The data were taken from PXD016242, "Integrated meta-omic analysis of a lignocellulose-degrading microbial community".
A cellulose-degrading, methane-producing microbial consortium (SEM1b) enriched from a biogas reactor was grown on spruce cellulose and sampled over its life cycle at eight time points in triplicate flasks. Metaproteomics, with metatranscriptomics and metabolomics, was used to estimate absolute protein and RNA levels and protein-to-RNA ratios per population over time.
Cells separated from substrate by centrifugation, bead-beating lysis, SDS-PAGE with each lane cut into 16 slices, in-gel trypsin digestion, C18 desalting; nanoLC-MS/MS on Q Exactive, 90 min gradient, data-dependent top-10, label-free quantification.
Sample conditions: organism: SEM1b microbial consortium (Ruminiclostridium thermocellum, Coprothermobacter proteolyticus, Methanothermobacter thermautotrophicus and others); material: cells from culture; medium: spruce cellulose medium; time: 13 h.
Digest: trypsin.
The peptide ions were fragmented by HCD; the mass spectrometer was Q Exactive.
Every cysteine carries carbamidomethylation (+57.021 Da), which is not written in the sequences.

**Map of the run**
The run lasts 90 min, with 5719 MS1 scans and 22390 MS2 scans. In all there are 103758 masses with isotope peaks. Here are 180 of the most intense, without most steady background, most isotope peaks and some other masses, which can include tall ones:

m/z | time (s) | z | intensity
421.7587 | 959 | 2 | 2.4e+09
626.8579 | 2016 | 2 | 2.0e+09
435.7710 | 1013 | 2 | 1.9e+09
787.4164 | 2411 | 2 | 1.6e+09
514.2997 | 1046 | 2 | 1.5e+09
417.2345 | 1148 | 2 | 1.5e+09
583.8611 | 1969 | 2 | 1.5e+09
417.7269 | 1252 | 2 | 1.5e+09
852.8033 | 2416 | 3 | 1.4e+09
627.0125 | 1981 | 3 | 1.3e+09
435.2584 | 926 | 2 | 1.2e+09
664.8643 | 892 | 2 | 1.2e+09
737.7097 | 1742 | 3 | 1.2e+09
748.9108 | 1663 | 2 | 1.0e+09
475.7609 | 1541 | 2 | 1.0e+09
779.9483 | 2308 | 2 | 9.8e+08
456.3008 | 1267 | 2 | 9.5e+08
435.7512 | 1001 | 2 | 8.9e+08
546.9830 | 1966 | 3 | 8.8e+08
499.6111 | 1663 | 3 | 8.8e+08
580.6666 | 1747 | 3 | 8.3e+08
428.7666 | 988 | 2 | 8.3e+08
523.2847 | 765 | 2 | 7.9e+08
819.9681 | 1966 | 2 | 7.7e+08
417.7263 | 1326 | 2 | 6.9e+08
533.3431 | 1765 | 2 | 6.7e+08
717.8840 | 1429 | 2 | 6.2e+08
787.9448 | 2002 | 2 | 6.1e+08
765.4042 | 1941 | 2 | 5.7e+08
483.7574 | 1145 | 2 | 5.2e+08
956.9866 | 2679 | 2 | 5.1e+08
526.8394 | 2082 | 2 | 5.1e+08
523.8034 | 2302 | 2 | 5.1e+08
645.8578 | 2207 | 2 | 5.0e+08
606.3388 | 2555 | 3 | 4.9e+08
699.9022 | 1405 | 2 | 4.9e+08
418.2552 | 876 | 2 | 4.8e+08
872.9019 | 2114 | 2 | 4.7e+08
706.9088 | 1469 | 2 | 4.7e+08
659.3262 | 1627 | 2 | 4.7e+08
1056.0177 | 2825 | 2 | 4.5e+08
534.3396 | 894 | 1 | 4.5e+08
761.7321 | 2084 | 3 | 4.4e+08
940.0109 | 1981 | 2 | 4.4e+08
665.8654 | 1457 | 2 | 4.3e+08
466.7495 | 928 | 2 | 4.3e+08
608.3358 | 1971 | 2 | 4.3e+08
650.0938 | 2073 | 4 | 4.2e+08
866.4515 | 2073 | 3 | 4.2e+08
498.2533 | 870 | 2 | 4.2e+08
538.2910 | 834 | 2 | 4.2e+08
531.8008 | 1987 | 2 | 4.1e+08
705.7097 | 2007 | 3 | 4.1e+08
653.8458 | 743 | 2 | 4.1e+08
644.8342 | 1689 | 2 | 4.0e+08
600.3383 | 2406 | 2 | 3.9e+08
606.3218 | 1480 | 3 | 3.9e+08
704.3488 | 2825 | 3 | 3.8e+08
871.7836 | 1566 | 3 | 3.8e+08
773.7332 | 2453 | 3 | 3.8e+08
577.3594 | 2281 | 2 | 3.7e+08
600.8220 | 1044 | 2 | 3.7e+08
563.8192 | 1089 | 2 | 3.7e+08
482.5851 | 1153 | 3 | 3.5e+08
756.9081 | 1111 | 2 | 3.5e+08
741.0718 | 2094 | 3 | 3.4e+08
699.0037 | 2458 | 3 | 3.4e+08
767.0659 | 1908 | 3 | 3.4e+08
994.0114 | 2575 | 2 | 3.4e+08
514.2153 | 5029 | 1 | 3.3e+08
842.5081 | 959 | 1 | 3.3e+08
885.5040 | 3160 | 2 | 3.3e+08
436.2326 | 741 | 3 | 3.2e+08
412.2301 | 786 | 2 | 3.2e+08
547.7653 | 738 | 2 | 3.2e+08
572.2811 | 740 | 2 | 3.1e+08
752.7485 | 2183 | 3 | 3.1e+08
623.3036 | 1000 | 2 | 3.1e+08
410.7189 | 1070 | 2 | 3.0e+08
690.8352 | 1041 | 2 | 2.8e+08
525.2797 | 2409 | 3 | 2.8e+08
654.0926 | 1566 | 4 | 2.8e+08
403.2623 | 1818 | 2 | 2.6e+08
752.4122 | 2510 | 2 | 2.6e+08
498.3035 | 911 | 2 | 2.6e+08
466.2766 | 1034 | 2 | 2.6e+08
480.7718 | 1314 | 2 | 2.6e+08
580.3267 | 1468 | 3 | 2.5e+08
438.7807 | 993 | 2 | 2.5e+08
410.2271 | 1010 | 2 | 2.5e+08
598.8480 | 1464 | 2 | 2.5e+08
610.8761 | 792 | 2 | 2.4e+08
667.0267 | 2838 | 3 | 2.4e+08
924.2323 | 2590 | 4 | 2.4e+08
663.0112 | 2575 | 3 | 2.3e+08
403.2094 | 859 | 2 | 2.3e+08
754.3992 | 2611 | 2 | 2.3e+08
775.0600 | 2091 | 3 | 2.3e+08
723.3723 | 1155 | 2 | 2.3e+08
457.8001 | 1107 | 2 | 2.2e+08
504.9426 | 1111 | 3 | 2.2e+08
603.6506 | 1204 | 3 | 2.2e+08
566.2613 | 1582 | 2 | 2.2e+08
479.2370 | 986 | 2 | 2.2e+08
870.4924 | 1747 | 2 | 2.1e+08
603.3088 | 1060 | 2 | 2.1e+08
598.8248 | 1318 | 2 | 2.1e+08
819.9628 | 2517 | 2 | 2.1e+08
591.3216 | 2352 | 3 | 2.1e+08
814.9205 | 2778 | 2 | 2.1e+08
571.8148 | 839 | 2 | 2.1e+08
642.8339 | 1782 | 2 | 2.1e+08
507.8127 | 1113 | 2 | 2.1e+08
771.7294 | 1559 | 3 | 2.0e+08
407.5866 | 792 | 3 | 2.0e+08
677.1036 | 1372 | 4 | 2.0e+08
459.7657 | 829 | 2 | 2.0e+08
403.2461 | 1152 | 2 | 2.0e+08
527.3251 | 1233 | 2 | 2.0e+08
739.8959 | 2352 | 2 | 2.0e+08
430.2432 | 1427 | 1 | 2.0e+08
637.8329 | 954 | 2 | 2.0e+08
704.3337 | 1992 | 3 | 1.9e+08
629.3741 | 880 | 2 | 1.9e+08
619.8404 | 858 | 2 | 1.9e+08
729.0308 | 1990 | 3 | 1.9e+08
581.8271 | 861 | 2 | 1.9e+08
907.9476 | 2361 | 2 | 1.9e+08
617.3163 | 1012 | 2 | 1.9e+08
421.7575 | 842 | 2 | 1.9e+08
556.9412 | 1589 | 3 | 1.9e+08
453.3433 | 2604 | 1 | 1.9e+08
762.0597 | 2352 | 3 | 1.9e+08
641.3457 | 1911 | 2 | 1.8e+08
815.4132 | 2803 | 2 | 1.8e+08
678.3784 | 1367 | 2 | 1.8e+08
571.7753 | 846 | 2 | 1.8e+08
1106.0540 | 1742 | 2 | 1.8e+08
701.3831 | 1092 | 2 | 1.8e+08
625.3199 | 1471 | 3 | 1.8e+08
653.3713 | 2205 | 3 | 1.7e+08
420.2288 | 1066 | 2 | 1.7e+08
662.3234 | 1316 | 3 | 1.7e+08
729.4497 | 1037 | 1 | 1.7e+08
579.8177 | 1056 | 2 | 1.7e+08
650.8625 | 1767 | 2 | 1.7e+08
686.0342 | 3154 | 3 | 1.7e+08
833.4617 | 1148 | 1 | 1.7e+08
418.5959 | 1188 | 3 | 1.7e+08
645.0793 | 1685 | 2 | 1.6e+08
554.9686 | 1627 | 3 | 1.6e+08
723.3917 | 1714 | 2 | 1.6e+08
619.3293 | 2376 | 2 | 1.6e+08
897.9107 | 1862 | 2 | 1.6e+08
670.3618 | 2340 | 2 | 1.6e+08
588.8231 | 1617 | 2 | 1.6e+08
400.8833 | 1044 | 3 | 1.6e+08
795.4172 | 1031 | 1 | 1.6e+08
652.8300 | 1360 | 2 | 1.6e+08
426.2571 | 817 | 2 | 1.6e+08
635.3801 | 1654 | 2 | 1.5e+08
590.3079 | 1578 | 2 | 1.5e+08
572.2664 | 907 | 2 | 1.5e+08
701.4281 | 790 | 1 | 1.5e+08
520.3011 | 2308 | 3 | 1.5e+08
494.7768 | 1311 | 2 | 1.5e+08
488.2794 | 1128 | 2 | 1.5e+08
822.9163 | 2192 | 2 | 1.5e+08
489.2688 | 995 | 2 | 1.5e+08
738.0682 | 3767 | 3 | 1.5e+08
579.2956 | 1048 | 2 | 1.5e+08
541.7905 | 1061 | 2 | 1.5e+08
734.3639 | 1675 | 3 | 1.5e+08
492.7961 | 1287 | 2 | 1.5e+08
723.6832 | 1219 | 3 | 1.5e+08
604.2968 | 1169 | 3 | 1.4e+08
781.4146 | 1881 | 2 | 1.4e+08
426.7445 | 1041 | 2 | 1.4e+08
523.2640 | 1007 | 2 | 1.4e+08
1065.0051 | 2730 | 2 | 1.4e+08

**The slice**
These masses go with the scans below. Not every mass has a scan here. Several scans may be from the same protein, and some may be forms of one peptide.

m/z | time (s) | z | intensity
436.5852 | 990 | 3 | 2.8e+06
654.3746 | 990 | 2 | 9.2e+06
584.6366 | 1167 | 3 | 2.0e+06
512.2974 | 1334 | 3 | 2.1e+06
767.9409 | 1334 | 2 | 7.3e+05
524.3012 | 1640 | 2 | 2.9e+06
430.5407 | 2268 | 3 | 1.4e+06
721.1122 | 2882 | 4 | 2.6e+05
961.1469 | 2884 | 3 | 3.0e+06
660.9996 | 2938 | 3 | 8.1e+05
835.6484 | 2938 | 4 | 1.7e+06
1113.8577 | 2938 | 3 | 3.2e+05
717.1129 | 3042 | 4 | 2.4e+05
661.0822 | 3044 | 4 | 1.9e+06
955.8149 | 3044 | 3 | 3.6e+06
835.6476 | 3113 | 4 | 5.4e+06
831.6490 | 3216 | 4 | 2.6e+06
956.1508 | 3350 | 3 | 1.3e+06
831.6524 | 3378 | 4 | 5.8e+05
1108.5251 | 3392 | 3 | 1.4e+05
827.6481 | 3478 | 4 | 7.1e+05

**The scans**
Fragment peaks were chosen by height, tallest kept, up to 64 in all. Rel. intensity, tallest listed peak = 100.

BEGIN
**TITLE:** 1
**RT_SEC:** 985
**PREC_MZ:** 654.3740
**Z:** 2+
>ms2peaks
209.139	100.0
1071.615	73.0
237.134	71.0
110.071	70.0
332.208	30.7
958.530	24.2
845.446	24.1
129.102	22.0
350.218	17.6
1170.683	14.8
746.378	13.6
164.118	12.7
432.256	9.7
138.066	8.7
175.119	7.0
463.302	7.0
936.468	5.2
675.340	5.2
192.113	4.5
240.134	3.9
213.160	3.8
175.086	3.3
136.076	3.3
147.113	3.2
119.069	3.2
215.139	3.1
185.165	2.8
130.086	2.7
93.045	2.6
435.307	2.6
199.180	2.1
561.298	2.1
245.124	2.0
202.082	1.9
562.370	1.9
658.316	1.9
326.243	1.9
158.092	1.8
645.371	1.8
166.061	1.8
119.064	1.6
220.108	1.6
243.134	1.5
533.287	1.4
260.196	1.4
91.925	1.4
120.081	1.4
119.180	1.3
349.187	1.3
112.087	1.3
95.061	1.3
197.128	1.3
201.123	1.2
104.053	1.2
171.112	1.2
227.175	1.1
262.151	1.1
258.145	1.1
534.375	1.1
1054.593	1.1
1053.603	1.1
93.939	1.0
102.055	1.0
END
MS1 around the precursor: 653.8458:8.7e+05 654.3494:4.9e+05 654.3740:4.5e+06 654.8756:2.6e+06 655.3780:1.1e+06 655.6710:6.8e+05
Call: HVLIVANEGLSR
ID confidence: near certain
Matched peaks: 175.119 (y(1) +R); 262.151 (y(2) +S); 432.256 (y(4) +GL); 561.298 (y(5) +E); 675.340 (y(6) +N); 746.378 (y(7) +A); 845.446 (y(8) +V); 958.530 (y(9) +I); 1071.615 (y(10) +L); 1170.683 (y(11) +V); 237.134 (b(2) +HV); 350.218 (b(3) +L); 463.302 (b(4) +I); 562.370 (b(5) +V); 158.092 (y(1)-NH3); 245.124 (y(2)-NH3); 658.316 (y(6)-NH3); 1053.603 (y(10)-H2O); 1054.593 (y(10)-NH3); 332.208 (b(3)-H2O); 209.139 (a(2)); 435.307 (a(4)); 534.375 (a(5)); 645.371 (precursor-H2O^2+); 171.112 (internal VA); 185.165 (internal VL-CO); 199.180 (internal LI-CO); 201.123 (internal LS); 213.160 (internal VL); 227.175 (internal LI); 240.134 (internal GLS-H2O); 258.145 (internal GLS); 326.243 (internal VLI); 102.055 (immonium E); 110.071 (immonium H); 112.087 (immonium R-NH3)

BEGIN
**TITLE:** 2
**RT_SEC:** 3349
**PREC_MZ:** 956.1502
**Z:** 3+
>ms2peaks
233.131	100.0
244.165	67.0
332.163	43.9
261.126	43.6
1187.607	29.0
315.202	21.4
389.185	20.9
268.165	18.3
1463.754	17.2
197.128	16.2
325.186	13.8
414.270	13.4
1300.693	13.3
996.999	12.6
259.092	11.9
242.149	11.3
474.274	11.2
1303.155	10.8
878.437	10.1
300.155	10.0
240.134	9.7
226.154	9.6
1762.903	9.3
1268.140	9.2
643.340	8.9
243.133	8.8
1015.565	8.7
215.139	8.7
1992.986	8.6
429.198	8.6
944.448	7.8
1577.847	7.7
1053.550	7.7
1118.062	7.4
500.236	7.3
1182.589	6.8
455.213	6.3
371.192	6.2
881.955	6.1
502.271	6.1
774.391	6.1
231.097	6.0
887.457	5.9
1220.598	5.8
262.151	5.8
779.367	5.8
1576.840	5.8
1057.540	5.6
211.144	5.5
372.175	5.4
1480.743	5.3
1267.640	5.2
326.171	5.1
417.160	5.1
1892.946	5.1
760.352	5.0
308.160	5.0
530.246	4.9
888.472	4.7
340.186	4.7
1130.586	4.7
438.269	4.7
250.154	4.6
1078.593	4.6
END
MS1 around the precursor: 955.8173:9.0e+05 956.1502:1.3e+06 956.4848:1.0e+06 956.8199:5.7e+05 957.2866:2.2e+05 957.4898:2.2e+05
Call: M[+15.9949]IAGLEEITEGELYIGDKLMNDVAPK selected as M+1
ID confidence: near certain
Matched peaks: 244.165 (y(2) +PK); 315.202 (y(3) +A); 414.270 (y(4) +V); 643.340 (y(6) +ND); 887.457 (y(8) +LM); 1015.565 (y(9) +K); 1130.586 (y(10) +D); 1187.607 (y(11) +G); 1300.693 (y(12) +I); 1463.754 (y(13) +Y); 1576.840 (y(14) +L); 1762.903 (y(16) +GE); 881.955 (y(16)^2+); 1992.986 (y(18) +TE); 996.999 (y(18)^2+); 1053.550 (y(19)^2+ +I); 1118.062 (y(20)^2+ +E); 1182.589 (y(21)^2+ +E); 1267.640 (y(23)^2+ +GL); 1303.155 (y(24)^2+ +A); 261.126 (b(2) +M[+15.9949]I); 332.163 (b(3) +A); 389.185 (b(4) +G); 502.271 (b(5) +L); 760.352 (b(7) +EE); 226.154 (y(2)-H2O); 197.128 (b(2)-CH4SO); 268.165 (b(3)-CH4SO); 325.186 (b(4)-CH4SO); 438.269 (b(5)-CH4SO); 233.131 (a(2)); 474.274 (a(5)); 215.139 (internal IT); 231.097 (internal TE); 242.149 (internal IAG); 243.133 (internal LE); 259.092 (internal EE); 300.155 (internal GLE); 371.192 (internal AGLE); 372.175 (internal LEE); 417.160 (internal TEGE); 429.198 (internal GLEE); 1268.140 (y(23)^2+ isotope); 1577.847 (y(14) isotope)

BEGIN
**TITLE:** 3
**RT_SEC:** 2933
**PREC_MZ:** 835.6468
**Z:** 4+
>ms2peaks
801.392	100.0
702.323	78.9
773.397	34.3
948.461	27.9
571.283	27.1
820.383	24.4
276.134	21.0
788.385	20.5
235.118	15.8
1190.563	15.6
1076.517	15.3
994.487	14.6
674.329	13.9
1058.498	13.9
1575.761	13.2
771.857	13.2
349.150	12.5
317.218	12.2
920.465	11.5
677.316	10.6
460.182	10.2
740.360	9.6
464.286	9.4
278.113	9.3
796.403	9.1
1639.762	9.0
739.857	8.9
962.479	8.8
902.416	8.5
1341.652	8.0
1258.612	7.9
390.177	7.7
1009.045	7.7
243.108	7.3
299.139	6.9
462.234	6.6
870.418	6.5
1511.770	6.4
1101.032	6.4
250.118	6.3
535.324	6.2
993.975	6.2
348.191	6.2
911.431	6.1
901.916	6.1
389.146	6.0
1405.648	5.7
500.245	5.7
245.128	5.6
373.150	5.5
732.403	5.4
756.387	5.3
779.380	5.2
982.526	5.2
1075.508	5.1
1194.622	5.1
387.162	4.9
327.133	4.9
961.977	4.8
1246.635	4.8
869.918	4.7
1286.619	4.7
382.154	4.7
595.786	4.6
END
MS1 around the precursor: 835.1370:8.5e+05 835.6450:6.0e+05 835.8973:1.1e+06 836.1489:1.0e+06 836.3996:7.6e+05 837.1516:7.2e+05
Call: DRDIAMVFQNYALYPHM[+15.9949]TVFDNM[+15.9949]AFGLK
ID confidence: near certain
Matched peaks: 317.218 (y(3) +GLK); 464.286 (y(4) +F); 535.324 (y(5) +A); 796.403 (y(7) +NM[+15.9949]); 911.431 (y(8) +D); 1058.498 (y(9) +F); 1258.612 (y(11) +TV); 1405.648 (y(12) +M[+15.9949]); 771.857 (y(13)^2+ +H); 1639.762 (y(14) +P); 820.383 (y(14)^2+); 901.916 (y(15)^2+ +Y); 993.975 (y(17)^2+ +AL); 1075.508 (y(18)^2+ +Y); 387.162 (b(3) +DRD); 500.245 (b(4) +I); 571.283 (b(5) +A); 702.323 (b(6) +M); 801.392 (b(7) +V); 948.461 (b(8) +F); 1076.517 (b(9) +Q); 1190.563 (b(10) +N); 595.786 (b(10)^2+); 677.316 (b(11)^2+ +Y); 732.403 (y(7)-CH4SO); 779.380 (y(7)-NH3); 1194.622 (y(11)-CH4SO); 1341.652 (y(12)-CH4SO); 739.857 (y(13)-CH4SO^2+); 1575.761 (y(14)-CH4SO); 788.385 (y(14)-CH4SO^2+); 869.918 (y(15)-CH4SO^2+); 961.977 (y(17)-CH4SO^2+); 674.329 (a(6)); 773.397 (a(7)); 920.465 (a(8)); 235.118 (internal PH); 243.108 (internal QN); 250.118 (internal NY-CO); 276.134 (internal FQ); 278.113 (internal NY); 348.191 (internal YAL); 349.150 (internal NYA); 382.154 (internal PHM[+15.9949]); 390.177 (internal FQN); 462.234 (internal NYAL); 740.360 (y(13)-CH4SO^2+ isotope); 870.418 (y(15)-CH4SO^2+ isotope); 902.416 (y(15)^2+ isotope); 962.479 (y(17)-CH4SO^2+ isotope)

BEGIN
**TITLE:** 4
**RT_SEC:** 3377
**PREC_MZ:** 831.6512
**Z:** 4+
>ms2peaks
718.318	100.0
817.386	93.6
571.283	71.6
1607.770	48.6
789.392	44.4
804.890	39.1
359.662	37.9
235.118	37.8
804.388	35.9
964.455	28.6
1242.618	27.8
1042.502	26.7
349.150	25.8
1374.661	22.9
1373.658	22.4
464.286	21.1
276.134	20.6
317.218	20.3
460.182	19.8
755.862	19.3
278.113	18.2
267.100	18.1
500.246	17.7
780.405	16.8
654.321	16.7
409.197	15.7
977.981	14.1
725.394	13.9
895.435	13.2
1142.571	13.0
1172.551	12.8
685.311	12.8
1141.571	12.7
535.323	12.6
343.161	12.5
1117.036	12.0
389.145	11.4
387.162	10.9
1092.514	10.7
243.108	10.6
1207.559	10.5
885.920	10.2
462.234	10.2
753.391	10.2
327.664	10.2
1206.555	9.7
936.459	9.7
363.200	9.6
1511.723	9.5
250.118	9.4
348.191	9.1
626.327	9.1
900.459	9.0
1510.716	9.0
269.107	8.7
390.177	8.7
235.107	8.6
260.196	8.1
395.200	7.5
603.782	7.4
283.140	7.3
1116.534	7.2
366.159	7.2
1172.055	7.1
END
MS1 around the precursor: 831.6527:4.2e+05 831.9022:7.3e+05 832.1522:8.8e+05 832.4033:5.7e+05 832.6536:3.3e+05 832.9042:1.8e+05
Relative to scan 3, this peptide measures about 15.98 Da lighter. The peaks in common include that scan's b(3), b(4), b(5), y(3), y(4) and y(5). Shifted by that mass: scan 3's y(7) to 780.405, y(8) to 895.435, y(9) to 1042.502, y(11) to 1242.618.
Call: DRDIAM[+15.9949]VFQNYALYPHMTVFDNMAFGLK
ID confidence: near certain
Matched peaks: 260.196 (y(2) +LK); 317.218 (y(3) +G); 464.286 (y(4) +F); 535.323 (y(5) +A); 780.405 (y(7) +NM); 895.435 (y(8) +D); 1042.502 (y(9) +F); 1141.571 (y(10) +V); 1242.618 (y(11) +T); 1373.658 (y(12) +M); 1510.716 (y(13) +H); 755.862 (y(13)^2+); 1607.770 (y(14) +P); 804.388 (y(14)^2+); 885.920 (y(15)^2+ +Y); 977.981 (y(17)^2+ +AL); 1116.534 (y(19)^2+ +NY); 387.162 (b(3) +DRD); 500.246 (b(4) +I); 571.283 (b(5) +A); 718.318 (b(6) +M[+15.9949]); 359.662 (b(6)^2+); 817.386 (b(7) +V); 409.197 (b(7)^2+); 964.455 (b(8) +F); 1092.514 (b(9) +Q); 1206.555 (b(10) +N); 603.782 (b(10)^2+); 685.311 (b(11)^2+ +Y); 1172.055 (y(20)-NH3^2+); 654.321 (b(6)-CH4SO); 753.391 (b(7)-CH4SO); 900.459 (b(8)-CH4SO); 789.392 (a(7)); 936.459 (a(8)); 235.107 (internal YA); 235.118 (internal PH); 243.108 (internal QN); 250.118 (internal NY-CO); 269.107 (internal HM); 276.134 (internal FQ); 278.113 (internal NY); 348.191 (internal YAL); 349.150 (internal NYA); 366.159 (internal PHM); 390.177 (internal FQN); 462.234 (internal NYAL); 804.890 (y(14)^2+ isotope); 1117.036 (y(19)^2+ isotope); 1142.571 (y(10) isotope); 1172.551 (y(20)-NH3^2+ isotope); 1207.559 (b(10) isotope); 1374.661 (y(12) isotope); 1511.723 (y(13) isotope)

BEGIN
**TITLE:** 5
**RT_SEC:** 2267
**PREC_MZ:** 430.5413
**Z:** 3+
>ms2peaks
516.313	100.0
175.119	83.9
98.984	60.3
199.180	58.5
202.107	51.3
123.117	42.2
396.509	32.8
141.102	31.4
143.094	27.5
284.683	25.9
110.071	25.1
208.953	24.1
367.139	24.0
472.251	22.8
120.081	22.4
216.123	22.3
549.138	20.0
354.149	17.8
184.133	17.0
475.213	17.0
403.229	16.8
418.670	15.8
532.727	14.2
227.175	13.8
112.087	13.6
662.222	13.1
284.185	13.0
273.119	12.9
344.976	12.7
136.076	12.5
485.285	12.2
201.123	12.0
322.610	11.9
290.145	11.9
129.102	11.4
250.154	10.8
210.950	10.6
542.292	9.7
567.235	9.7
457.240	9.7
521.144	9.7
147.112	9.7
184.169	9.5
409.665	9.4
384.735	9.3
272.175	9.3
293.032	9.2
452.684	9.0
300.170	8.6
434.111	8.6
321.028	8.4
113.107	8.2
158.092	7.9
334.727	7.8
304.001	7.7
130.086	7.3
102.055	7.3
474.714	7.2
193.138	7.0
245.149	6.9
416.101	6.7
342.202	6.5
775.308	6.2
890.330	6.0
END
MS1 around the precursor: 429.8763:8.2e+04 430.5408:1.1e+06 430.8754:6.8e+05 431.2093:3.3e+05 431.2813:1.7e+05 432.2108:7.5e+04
Call: ILDIEHLLDR plus an iron(III) ion in place of three protons (+52.911 Da), site not determined
ID confidence: very likely
Matched peaks: 175.119 (y(1) +R); 290.145 (y(2) +D); 403.229 (y(3) +L); 516.313 (y(4) +L); 227.175 (b(2) +IL); 342.202 (b(3) +D); 158.092 (y(1)-NH3); 273.119 (y(2)-NH3); 199.180 (a(2)); 110.071 (immonium H); 112.087 (immonium R-NH3)

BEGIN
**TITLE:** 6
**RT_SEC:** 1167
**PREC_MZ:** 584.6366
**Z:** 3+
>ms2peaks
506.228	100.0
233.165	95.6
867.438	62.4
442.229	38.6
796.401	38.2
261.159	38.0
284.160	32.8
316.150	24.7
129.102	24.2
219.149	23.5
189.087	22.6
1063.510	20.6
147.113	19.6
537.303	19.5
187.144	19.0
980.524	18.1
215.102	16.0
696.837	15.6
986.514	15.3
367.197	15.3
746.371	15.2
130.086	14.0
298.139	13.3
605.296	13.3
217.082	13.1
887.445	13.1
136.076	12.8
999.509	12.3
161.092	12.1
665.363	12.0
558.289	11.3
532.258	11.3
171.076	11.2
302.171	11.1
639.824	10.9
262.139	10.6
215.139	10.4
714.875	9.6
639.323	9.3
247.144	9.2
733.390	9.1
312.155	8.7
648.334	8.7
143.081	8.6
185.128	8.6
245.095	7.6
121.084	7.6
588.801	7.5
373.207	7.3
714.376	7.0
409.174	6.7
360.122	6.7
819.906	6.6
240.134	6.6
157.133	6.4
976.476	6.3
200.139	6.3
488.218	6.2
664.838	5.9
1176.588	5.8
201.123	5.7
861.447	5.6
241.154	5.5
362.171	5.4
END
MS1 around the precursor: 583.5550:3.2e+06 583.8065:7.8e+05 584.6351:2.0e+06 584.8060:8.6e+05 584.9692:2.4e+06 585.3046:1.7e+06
Call: unknown

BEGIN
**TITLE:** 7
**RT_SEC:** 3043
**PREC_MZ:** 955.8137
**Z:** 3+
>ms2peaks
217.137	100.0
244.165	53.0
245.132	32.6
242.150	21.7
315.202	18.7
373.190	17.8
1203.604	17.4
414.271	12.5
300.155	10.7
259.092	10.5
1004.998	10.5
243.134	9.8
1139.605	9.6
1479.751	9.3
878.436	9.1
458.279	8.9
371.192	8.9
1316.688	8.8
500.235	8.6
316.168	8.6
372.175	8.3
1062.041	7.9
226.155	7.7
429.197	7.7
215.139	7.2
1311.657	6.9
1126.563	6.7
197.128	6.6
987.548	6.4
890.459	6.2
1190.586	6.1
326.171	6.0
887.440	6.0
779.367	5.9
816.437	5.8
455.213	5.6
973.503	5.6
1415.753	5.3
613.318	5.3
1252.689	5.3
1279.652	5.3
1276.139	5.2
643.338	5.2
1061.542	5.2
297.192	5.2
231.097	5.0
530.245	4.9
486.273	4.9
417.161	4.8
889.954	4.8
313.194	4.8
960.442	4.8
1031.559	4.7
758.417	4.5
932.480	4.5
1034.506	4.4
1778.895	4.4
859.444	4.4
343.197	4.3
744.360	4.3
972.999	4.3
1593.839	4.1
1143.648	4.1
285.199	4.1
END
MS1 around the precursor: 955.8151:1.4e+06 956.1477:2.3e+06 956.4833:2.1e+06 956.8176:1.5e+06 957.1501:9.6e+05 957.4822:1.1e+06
Call: MIAGLEEITEGELYIGDKLM[+15.9949]NDVAPK
ID confidence: near certain
Matched peaks: 244.165 (y(2) +PK); 315.202 (y(3) +A); 414.271 (y(4) +V); 643.338 (y(6) +ND); 1031.559 (y(9) +KLM[+15.9949]); 1203.604 (y(11) +GD); 1316.688 (y(12) +I); 1479.751 (y(13) +Y); 1778.895 (y(16) +GEL); 889.954 (y(16)^2+); 1004.998 (y(18)^2+ +TE); 1061.542 (y(19)^2+ +I); 1190.586 (y(21)^2+ +EE); 245.132 (b(2) +MI); 316.168 (b(3) +A); 373.190 (b(4) +G); 486.273 (b(5) +L); 744.360 (b(7) +EE); 226.155 (y(2)-H2O); 297.192 (y(3)-H2O); 1139.605 (y(11)-CH4SO); 1252.689 (y(12)-CH4SO); 1415.753 (y(13)-CH4SO); 972.999 (y(18)-CH4SO^2+); 217.137 (a(2)); 458.279 (a(5)); 197.128 (internal IT-H2O); 215.139 (internal IT); 231.097 (internal TE); 242.150 (internal IAG); 243.134 (internal LE); 259.092 (internal EE); 300.155 (internal GLE); 371.192 (internal AGLE); 372.175 (internal LEE); 417.161 (internal TEGE); 429.197 (internal GLEE); 890.459 (y(16)^2+ isotope); 973.503 (y(18)-CH4SO^2+ isotope); 1062.041 (y(19)^2+ isotope)

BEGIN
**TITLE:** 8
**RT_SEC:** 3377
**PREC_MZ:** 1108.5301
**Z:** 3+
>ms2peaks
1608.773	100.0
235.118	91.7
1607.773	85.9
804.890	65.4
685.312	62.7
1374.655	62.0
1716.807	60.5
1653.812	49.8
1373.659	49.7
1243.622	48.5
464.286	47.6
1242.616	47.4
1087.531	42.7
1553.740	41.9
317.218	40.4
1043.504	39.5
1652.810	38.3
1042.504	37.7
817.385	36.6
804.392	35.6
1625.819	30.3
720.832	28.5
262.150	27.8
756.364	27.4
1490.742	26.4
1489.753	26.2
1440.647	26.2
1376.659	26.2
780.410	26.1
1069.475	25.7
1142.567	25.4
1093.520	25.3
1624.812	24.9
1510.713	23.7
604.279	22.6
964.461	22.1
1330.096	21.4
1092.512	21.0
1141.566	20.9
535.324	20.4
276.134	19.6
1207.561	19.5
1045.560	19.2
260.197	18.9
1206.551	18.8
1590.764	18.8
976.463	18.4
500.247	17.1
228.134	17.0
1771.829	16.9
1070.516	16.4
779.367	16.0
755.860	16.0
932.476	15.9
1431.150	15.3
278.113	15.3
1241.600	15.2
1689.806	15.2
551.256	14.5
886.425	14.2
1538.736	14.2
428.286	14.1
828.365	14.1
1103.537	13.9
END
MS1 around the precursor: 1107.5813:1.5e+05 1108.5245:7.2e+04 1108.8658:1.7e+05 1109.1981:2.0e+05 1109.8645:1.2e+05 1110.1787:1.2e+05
Same neutral mass as scan 4, in a different charge state and at about the same time. Shared peaks include scan 4's y(9), y(10), y(11), y(12), y(13), y(13)^2+, y(14) and y(14)^2+.
Call: DRDIAM[+15.9949]VFQNYALYPHMTVFDNMAFGLK
ID confidence: near certain
Matched peaks: 260.197 (y(2) +LK); 317.218 (y(3) +G); 464.286 (y(4) +F); 535.324 (y(5) +A); 780.410 (y(7) +NM); 1042.504 (y(9) +FD); 1141.566 (y(10) +V); 1242.616 (y(11) +T); 1373.659 (y(12) +M); 1510.713 (y(13) +H); 755.860 (y(13)^2+); 1607.773 (y(14) +P); 804.392 (y(14)^2+); 500.247 (b(4)); 817.385 (b(7) +AM[+15.9949]V); 964.461 (b(8) +F); 1092.512 (b(9) +Q); 1206.551 (b(10) +N); 685.312 (b(11)^2+ +Y); 1440.647 (b(12) +A); 720.832 (b(12)^2+); 1553.740 (b(13) +L); 1716.807 (b(14) +Y); 1590.764 (y(14)-NH3); 1376.659 (b(12)-CH4SO); 1652.810 (b(14)-CH4SO); 235.118 (internal PH); 276.134 (internal FQ); 278.113 (internal NY); 756.364 (y(13)^2+ isotope); 804.890 (y(14)^2+ isotope); 1043.504 (y(9) isotope); 1093.520 (b(9) isotope); 1142.567 (y(10) isotope); 1207.561 (b(10) isotope); 1243.622 (y(11) isotope); 1374.655 (y(12) isotope); 1608.773 (y(14) isotope); 1653.812 (b(14)-CH4SO isotope)

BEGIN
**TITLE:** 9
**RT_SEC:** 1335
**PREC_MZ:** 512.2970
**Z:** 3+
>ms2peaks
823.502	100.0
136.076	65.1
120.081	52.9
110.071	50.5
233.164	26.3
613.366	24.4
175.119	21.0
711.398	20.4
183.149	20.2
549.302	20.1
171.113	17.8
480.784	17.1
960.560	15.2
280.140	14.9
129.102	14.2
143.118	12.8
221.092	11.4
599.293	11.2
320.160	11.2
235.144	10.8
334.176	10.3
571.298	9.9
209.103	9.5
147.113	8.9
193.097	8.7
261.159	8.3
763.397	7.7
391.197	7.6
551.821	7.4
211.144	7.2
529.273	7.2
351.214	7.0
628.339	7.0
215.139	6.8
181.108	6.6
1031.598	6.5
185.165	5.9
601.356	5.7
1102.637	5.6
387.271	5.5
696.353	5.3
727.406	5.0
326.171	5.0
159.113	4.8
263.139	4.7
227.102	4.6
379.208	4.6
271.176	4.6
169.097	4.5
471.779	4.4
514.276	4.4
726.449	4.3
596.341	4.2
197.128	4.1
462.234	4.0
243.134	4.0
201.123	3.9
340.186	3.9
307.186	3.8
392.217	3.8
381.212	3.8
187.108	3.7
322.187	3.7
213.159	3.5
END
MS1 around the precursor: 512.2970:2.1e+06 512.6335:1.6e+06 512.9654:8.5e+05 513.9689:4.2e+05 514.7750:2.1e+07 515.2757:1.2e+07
Call: IGYVAAHPIPEVIR
ID confidence: near certain
Matched peaks: 175.119 (y(1) +R); 387.271 (y(3) +VI); 613.366 (y(5) +PE); 307.186 (y(5)^2+); 726.449 (y(6) +I); 823.502 (y(7) +P); 960.560 (y(8) +H); 480.784 (y(8)^2+); 1031.598 (y(9) +A); 1102.637 (y(10) +A); 551.821 (y(10)^2+); 601.356 (y(11)^2+ +V); 711.398 (y(13)^2+ +GY); 171.113 (b(2) +IG); 334.176 (b(3) +Y); 271.176 (y(2)-NH3); 596.341 (y(5)-NH3); 471.779 (y(8)-H2O^2+); 143.118 (a(2)); 181.108 (internal AH-CO); 183.149 (internal PI-CO); 185.165 (internal VI-CO); 193.097 (internal GY-CO); 209.103 (internal AH); 211.144 (internal PI); 213.159 (internal VI); 221.092 (internal GY); 227.102 (internal PE); 235.144 (internal YV-CO); 263.139 (internal YV); 280.140 (internal AAH); 320.160 (internal GYV); 326.171 (internal PEV); 340.186 (internal IPE); 379.208 (internal VAAH); 391.197 (internal GYVA); 110.071 (immonium H); 136.076 (immonium Y)

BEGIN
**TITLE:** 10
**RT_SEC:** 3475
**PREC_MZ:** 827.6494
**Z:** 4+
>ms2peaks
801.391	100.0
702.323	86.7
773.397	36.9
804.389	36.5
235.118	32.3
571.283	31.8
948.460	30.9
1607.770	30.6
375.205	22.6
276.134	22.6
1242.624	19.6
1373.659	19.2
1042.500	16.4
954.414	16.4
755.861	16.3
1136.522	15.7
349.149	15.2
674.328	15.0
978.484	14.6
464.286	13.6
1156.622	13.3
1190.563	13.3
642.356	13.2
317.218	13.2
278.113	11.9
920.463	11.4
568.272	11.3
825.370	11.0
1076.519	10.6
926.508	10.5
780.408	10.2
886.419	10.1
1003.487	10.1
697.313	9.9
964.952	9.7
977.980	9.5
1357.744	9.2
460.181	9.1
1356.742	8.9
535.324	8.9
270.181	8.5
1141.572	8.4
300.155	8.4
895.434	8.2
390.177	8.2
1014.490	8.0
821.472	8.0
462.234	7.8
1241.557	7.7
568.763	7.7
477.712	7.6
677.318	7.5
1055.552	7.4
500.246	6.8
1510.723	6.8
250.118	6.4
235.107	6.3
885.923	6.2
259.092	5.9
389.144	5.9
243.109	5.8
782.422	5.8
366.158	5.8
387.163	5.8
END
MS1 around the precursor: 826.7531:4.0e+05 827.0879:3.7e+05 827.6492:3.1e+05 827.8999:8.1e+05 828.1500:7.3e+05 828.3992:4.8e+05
Against scan 8, the neutral mass is about 16.00 Da lighter. Shared peaks include that scan's y(9), y(10), y(11), y(12), y(13), y(13)^2+, y(14) and y(14)^2+. Moved by the same mass, divided by the ion's charge: that scan's b(7) to 801.391, b(8) to 948.460, b(9) to 1076.519, b(10) to 1190.563, b(11)^2+ to 677.318.
Call: DRDIAMVFQNYALYPHMTVFDNMAFGLK
ID confidence: near certain
Matched peaks: 317.218 (y(3) +GLK); 464.286 (y(4) +F); 535.324 (y(5) +A); 780.408 (y(7) +NM); 895.434 (y(8) +D); 1042.500 (y(9) +F); 1141.572 (y(10) +V); 1242.624 (y(11) +T); 1373.659 (y(12) +M); 1510.723 (y(13) +H); 755.861 (y(13)^2+); 1607.770 (y(14) +P); 804.389 (y(14)^2+); 885.923 (y(15)^2+ +Y); 977.980 (y(17)^2+ +AL); 387.163 (b(3) +DRD); 500.246 (b(4) +I); 571.283 (b(5) +A); 702.323 (b(6) +M); 801.391 (b(7) +V); 948.460 (b(8) +F); 1076.519 (b(9) +Q); 1190.563 (b(10) +N); 677.318 (b(11)^2+ +Y); 674.328 (a(6)); 773.397 (a(7)); 920.463 (a(8)); 235.107 (internal YA); 235.118 (internal PH); 243.109 (internal QN); 250.118 (internal NY-CO); 276.134 (internal FQ); 278.113 (internal NY); 300.155 (internal DIA); 349.149 (internal NYA); 366.158 (internal PHM); 375.205 (internal VFQ); 390.177 (internal FQN); 462.234 (internal NYAL); 886.419 (y(15)^2+ isotope); 978.484 (y(17)^2+ isotope)

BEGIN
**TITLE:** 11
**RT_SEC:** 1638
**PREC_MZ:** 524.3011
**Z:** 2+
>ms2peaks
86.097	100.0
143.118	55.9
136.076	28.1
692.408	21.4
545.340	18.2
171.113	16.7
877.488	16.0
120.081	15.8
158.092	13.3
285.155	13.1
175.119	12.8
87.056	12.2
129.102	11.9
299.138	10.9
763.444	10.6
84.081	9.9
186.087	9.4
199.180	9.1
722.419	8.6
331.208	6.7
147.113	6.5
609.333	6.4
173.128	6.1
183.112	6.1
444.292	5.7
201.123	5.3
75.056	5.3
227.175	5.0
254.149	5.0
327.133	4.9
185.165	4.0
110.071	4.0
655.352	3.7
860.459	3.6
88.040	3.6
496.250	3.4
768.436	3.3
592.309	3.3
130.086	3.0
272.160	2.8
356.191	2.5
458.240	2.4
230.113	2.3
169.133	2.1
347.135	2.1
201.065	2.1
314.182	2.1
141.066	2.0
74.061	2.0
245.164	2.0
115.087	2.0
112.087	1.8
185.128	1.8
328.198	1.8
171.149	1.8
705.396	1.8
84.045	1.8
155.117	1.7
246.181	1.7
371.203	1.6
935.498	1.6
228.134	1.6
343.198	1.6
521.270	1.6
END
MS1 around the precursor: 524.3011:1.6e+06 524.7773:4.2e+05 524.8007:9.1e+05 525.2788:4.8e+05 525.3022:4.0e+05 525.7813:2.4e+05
Call: GINAFTLGVR
ID confidence: near certain
Matched peaks: 175.119 (y(1) +R); 331.208 (y(3) +GV); 444.292 (y(4) +L); 545.340 (y(5) +T); 692.408 (y(6) +F); 763.444 (y(7) +A); 877.488 (y(8) +N); 171.113 (b(2) +GI); 285.155 (b(3) +N); 356.191 (b(4) +A); 158.092 (y(1)-NH3); 314.182 (y(3)-NH3); 860.459 (y(8)-NH3); 143.118 (a(2)); 328.198 (a(4)); 186.087 (internal NA); 228.134 (internal IN); 254.149 (internal TLG-H2O); 272.160 (internal TLG); 74.061 (immonium T); 86.097 (immonium L/I); 87.056 (immonium N); 112.087 (immonium R-NH3); 120.081 (immonium F)

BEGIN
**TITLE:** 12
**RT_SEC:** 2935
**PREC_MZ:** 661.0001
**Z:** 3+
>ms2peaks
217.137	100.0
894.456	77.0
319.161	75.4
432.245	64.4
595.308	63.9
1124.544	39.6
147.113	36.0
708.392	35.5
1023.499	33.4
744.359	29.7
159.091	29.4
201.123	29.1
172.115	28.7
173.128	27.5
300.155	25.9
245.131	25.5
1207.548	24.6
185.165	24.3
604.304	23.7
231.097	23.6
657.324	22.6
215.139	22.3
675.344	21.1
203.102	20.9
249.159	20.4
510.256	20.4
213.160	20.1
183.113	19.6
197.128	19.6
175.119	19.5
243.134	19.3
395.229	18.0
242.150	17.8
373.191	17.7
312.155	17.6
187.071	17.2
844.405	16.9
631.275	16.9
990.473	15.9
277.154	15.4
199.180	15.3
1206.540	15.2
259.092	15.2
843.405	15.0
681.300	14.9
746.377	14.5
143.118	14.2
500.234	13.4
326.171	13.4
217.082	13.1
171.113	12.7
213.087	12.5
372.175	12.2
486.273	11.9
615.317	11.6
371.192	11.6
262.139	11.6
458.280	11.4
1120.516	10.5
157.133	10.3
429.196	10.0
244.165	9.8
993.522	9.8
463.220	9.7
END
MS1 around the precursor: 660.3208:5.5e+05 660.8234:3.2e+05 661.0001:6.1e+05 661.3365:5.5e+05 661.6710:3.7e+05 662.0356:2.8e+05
Compared with scan 7, the neutral mass is about 884.44 Da lighter. Recurring here: that scan's b(2), b(4), b(5) and b(7). Moved by the same mass: that scan's y(9) to 147.113 (y(1) here), y(11) to 319.161 (y(3) here), y(12) to 432.245 (y(4) here), y(13) to 595.308 (y(5) here), y(16) to 894.456 (y(8) here).
Call: MIAGLEEITEGELYIGDK
ID confidence: near certain
Matched peaks: 147.113 (y(1) +K); 262.139 (y(2) +D); 319.161 (y(3) +G); 432.245 (y(4) +I); 595.308 (y(5) +Y); 708.392 (y(6) +L); 894.456 (y(8) +GE); 1023.499 (y(9) +E); 1124.544 (y(10) +T); 245.131 (b(2) +MI); 373.191 (b(4) +AG); 486.273 (b(5) +L); 615.317 (b(6) +E); 744.359 (b(7) +E); 217.137 (a(2)); 458.280 (a(5)); 143.118 (internal GL-CO); 171.113 (internal GL); 187.071 (internal EG); 197.128 (internal IT-H2O); 203.102 (internal TE-CO); 213.087 (internal TE-H2O); 215.139 (internal IT); 231.097 (internal TE); 242.150 (internal IAG); 243.134 (internal LE); 249.159 (internal LY-CO); 259.092 (internal EE); 277.154 (internal LY); 300.155 (internal GLE); 371.192 (internal AGLE); 372.175 (internal LEE); 429.196 (internal GLEE); 463.220 (internal GELY)

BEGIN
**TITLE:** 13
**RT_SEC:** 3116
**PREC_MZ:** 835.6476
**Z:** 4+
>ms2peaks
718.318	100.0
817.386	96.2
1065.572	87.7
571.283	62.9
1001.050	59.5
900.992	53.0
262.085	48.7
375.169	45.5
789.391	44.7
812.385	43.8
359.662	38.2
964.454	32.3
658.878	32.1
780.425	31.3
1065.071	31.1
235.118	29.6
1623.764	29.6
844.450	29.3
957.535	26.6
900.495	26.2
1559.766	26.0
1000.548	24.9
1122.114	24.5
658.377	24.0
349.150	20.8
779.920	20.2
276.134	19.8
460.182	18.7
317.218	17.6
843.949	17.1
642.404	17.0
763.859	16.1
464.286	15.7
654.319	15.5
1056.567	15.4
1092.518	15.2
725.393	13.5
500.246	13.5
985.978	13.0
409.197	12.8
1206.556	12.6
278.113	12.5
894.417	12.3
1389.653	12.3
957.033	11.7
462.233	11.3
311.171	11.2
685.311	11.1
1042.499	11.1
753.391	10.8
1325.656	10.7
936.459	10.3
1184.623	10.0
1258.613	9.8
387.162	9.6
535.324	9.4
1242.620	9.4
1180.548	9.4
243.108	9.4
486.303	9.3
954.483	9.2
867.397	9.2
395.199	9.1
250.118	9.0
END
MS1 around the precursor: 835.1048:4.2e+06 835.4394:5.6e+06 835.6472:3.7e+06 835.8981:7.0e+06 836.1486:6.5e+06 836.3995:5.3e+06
The same precursor as scan 3, but 3 min later. A modification may sit on another residue here, which would move the fragments between the two sites. Shared peaks include scan 3's b(3), b(4), b(5), y(3), y(4) and y(5).
Call: DRDIAM[+15.9949]VFQNYALYPHM[+15.9949]TVFDNMAFGLK
ID confidence: likely
Could also be: DRDIAM[+15.9949]VFQNYALYPHMTVFDNM[+15.9949]AFGLK - long shot
Matched peaks under the best match: 317.218 (y(3) +GLK); 464.286 (y(4) +F); 535.324 (y(5) +A); 1042.499 (y(9)); 1242.620 (y(11) +TV); 1389.653 (y(12) +M[+15.9949]); 763.859 (y(13)^2+ +H); 1623.764 (y(14) +P); 812.385 (y(14)^2+); 985.978 (y(17)^2+ +ALY); 387.162 (b(3) +DRD); 500.246 (b(4) +I); 571.283 (b(5) +A); 718.318 (b(6) +M[+15.9949]); 359.662 (b(6)^2+); 817.386 (b(7) +V); 409.197 (b(7)^2+); 964.454 (b(8) +F); 1092.518 (b(9) +Q); 1206.556 (b(10) +N); 685.311 (b(11)^2+ +Y); 1325.656 (y(12)-CH4SO); 1559.766 (y(14)-CH4SO); 654.319 (b(6)-CH4SO); 753.391 (b(7)-CH4SO); 789.391 (a(7)); 936.459 (a(8)); 276.134 (internal AFG); 349.150 (internal NYA); 462.233 (internal NYAL)

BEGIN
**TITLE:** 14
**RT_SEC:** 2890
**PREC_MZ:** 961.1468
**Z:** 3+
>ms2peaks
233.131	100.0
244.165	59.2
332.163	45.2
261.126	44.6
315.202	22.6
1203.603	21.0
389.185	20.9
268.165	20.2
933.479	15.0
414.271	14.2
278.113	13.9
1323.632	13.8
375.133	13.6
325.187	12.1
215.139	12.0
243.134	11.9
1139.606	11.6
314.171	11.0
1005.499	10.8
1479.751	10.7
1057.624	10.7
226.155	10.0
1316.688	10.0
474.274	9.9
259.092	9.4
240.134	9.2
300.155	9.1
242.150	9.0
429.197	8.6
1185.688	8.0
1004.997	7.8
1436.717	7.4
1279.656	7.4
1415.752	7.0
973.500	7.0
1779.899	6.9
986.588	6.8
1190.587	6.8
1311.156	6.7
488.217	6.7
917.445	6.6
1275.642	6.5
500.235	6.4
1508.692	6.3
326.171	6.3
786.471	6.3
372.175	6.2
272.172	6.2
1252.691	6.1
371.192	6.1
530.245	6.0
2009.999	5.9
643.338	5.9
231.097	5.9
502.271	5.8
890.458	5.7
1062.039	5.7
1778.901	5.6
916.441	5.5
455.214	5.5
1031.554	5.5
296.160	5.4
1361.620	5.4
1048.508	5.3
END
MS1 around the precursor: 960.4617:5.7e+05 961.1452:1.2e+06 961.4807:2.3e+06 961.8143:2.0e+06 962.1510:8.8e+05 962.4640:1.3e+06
Relative to scan 7, the neutral mass is about 16.00 Da heavier. Shared peaks include scan 7's y(6), y(9), y(11), y(12), y(13), y(16), y(18)^2+ and y(21)^2+. Shifted by that mass: that scan's b(2) to 261.126, b(3) to 332.163, b(4) to 389.185, b(5) to 502.271.
Call: M[+15.9949]IAGLEEITEGELYIGDKLM[+15.9949]NDVAPK
ID confidence: near certain
Matched peaks: 244.165 (y(2) +PK); 315.202 (y(3) +A); 414.271 (y(4) +V); 643.338 (y(6) +ND); 1031.554 (y(9) +KLM[+15.9949]); 1203.603 (y(11) +GD); 1316.688 (y(12) +I); 1479.751 (y(13) +Y); 1778.901 (y(16) +GEL); 1004.997 (y(18)^2+ +TE); 1190.587 (y(21)^2+ +EEI); 1275.642 (y(23)^2+ +GL); 1311.156 (y(24)^2+ +A); 261.126 (b(2) +M[+15.9949]I); 332.163 (b(3) +A); 389.185 (b(4) +G); 502.271 (b(5) +L); 226.155 (y(2)-H2O); 1139.606 (y(11)-CH4SO); 1252.691 (y(12)-CH4SO); 1415.752 (y(13)-CH4SO); 268.165 (b(3)-CH4SO); 325.187 (b(4)-CH4SO); 233.131 (a(2)); 474.274 (a(5)); 215.139 (internal IT); 231.097 (internal TE); 242.150 (internal IAG); 243.134 (internal LE); 259.092 (internal EE); 300.155 (internal GLE); 371.192 (internal AGLE); 372.175 (internal LEE); 429.197 (internal GLEE); 1005.499 (y(18)^2+ isotope); 1779.899 (y(16) isotope)

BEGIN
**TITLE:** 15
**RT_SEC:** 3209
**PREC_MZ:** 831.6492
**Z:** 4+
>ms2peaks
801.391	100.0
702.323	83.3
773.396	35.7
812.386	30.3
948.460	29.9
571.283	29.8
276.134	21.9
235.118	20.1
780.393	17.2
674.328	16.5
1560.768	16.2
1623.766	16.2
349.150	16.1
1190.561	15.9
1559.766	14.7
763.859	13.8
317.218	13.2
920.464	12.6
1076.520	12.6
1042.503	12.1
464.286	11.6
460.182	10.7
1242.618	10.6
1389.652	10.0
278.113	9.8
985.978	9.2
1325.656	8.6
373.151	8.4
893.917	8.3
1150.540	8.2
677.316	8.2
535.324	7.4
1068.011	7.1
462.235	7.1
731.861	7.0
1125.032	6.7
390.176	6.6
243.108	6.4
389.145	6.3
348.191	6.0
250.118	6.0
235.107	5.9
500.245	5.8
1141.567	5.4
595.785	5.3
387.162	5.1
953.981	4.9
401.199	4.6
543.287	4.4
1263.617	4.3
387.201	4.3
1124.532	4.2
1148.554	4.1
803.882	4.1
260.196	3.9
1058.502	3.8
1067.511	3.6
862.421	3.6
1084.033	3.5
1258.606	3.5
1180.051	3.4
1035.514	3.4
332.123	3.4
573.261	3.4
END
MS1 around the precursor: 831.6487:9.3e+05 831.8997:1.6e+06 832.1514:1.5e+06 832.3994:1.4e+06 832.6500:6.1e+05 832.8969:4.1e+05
The same neutral mass as scan 8, in a different charge state, but 3 min earlier. A modification may sit on another residue here, which would move the fragments between the two sites. The peaks in common include that scan's b(4), y(2), y(3), y(4), y(5), y(9), y(10) and y(11).
Call: DRDIAMVFQNYALYPHM[+15.9949]TVFDNMAFGLK
ID confidence: near certain
Matched peaks: 260.196 (y(2) +LK); 317.218 (y(3) +G); 464.286 (y(4) +F); 535.324 (y(5) +A); 1042.503 (y(9)); 1141.567 (y(10) +V); 1242.618 (y(11) +T); 1389.652 (y(12) +M[+15.9949]); 763.859 (y(13)^2+ +H); 1623.766 (y(14) +P); 812.386 (y(14)^2+); 893.917 (y(15)^2+ +Y); 985.978 (y(17)^2+ +AL); 1067.511 (y(18)^2+ +Y); 1124.532 (y(19)^2+ +N); 387.162 (b(3) +DRD); 500.245 (b(4) +I); 571.283 (b(5) +A); 702.323 (b(6) +M); 801.391 (b(7) +V); 401.199 (b(7)^2+); 948.460 (b(8) +F); 1076.520 (b(9) +Q); 1190.561 (b(10) +N); 595.785 (b(10)^2+); 677.316 (b(11)^2+ +Y); 1325.656 (y(12)-CH4SO); 731.861 (y(13)-CH4SO^2+); 1559.766 (y(14)-CH4SO); 953.981 (y(17)-CH4SO^2+); 1035.514 (y(18)-CH4SO^2+); 1180.051 (y(20)-NH3^2+); 1058.502 (b(9)-H2O); 543.287 (a(5)); 674.328 (a(6)); 773.396 (a(7)); 920.464 (a(8)); 235.107 (internal YA); 235.118 (internal PH); 243.108 (internal QN); 250.118 (internal NY-CO); 276.134 (internal FQ); 278.113 (internal NY); 348.191 (internal YAL); 349.150 (internal NYA); 390.176 (internal FQN); 462.235 (internal NYAL); 1068.011 (y(18)^2+ isotope); 1125.032 (y(19)^2+ isotope); 1560.768 (y(14)-CH4SO isotope)

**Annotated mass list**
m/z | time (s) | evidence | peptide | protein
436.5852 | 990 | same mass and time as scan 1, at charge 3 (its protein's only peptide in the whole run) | HVLIVANEGLSR | fabH (rests on one peptide)
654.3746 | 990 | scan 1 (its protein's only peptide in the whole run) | HVLIVANEGLSR | fabH (rests on one peptide)
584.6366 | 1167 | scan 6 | unlabelled | -
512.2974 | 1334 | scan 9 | IGYVAAHPIPEVIR | Purine-binding protein (L7VKB3)
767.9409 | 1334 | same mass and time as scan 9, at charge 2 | IGYVAAHPIPEVIR | Purine-binding protein (L7VKB3)
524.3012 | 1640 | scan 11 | GINAFTLGVR | Purine-binding protein (L7VKB3)
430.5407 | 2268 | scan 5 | ILDIEHLLDR and an iron(III) ion in place of three protons (+52.911 Da), position not fixed by the fragments | msmX
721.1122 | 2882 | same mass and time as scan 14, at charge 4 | M[+15.9949]IAGLEEITEGELYIGDKLM[+15.9949]NDVAPK | msmX
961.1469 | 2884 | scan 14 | M[+15.9949]IAGLEEITEGELYIGDKLM[+15.9949]NDVAPK | msmX
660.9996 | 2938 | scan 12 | MIAGLEEITEGELYIGDK | msmX
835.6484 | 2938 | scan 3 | DRDIAMVFQNYALYPHM[+15.9949]TVFDNM[+15.9949]AFGLK | msmX
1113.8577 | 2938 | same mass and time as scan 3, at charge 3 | DRDIAMVFQNYALYPHM[+15.9949]TVFDNM[+15.9949]AFGLK | msmX
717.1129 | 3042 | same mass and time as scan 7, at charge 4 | MIAGLEEITEGELYIGDKLM[+15.9949]NDVAPK | msmX
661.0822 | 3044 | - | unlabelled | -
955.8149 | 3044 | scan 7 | MIAGLEEITEGELYIGDKLM[+15.9949]NDVAPK | msmX
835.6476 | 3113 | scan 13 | DRDIAM[+15.9949]VFQNYALYPHM[+15.9949]TVFDNMAFGLK (site uncertain) | msmX
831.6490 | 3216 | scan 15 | DRDIAMVFQNYALYPHM[+15.9949]TVFDNMAFGLK | msmX
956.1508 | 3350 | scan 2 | M[+15.9949]IAGLEEITEGELYIGDKLMNDVAPK selected as M+1 | msmX
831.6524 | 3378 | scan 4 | DRDIAM[+15.9949]VFQNYALYPHMTVFDNMAFGLK | msmX
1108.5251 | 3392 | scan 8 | DRDIAM[+15.9949]VFQNYALYPHMTVFDNMAFGLK | msmX
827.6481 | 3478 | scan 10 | DRDIAMVFQNYALYPHMTVFDNMAFGLK | msmX

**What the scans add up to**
- Scans 2, 3, 4, 5, 7, 8, 10, 12, 13, 14 and 15: 4 peptides of Maltodextrin import ATP-binding protein MsmX (msmX, L7VTH6, Thermoclostridium stercorarium). These scans cover residues 49-102 and 121-130 of its 370 residues.
- Scans 9 and 11: 2 peptides of Purine-binding protein (Cst_c15890, L7VKB3, Thermoclostridium stercorarium). These scans cover residues 161-184 of its 366 residues.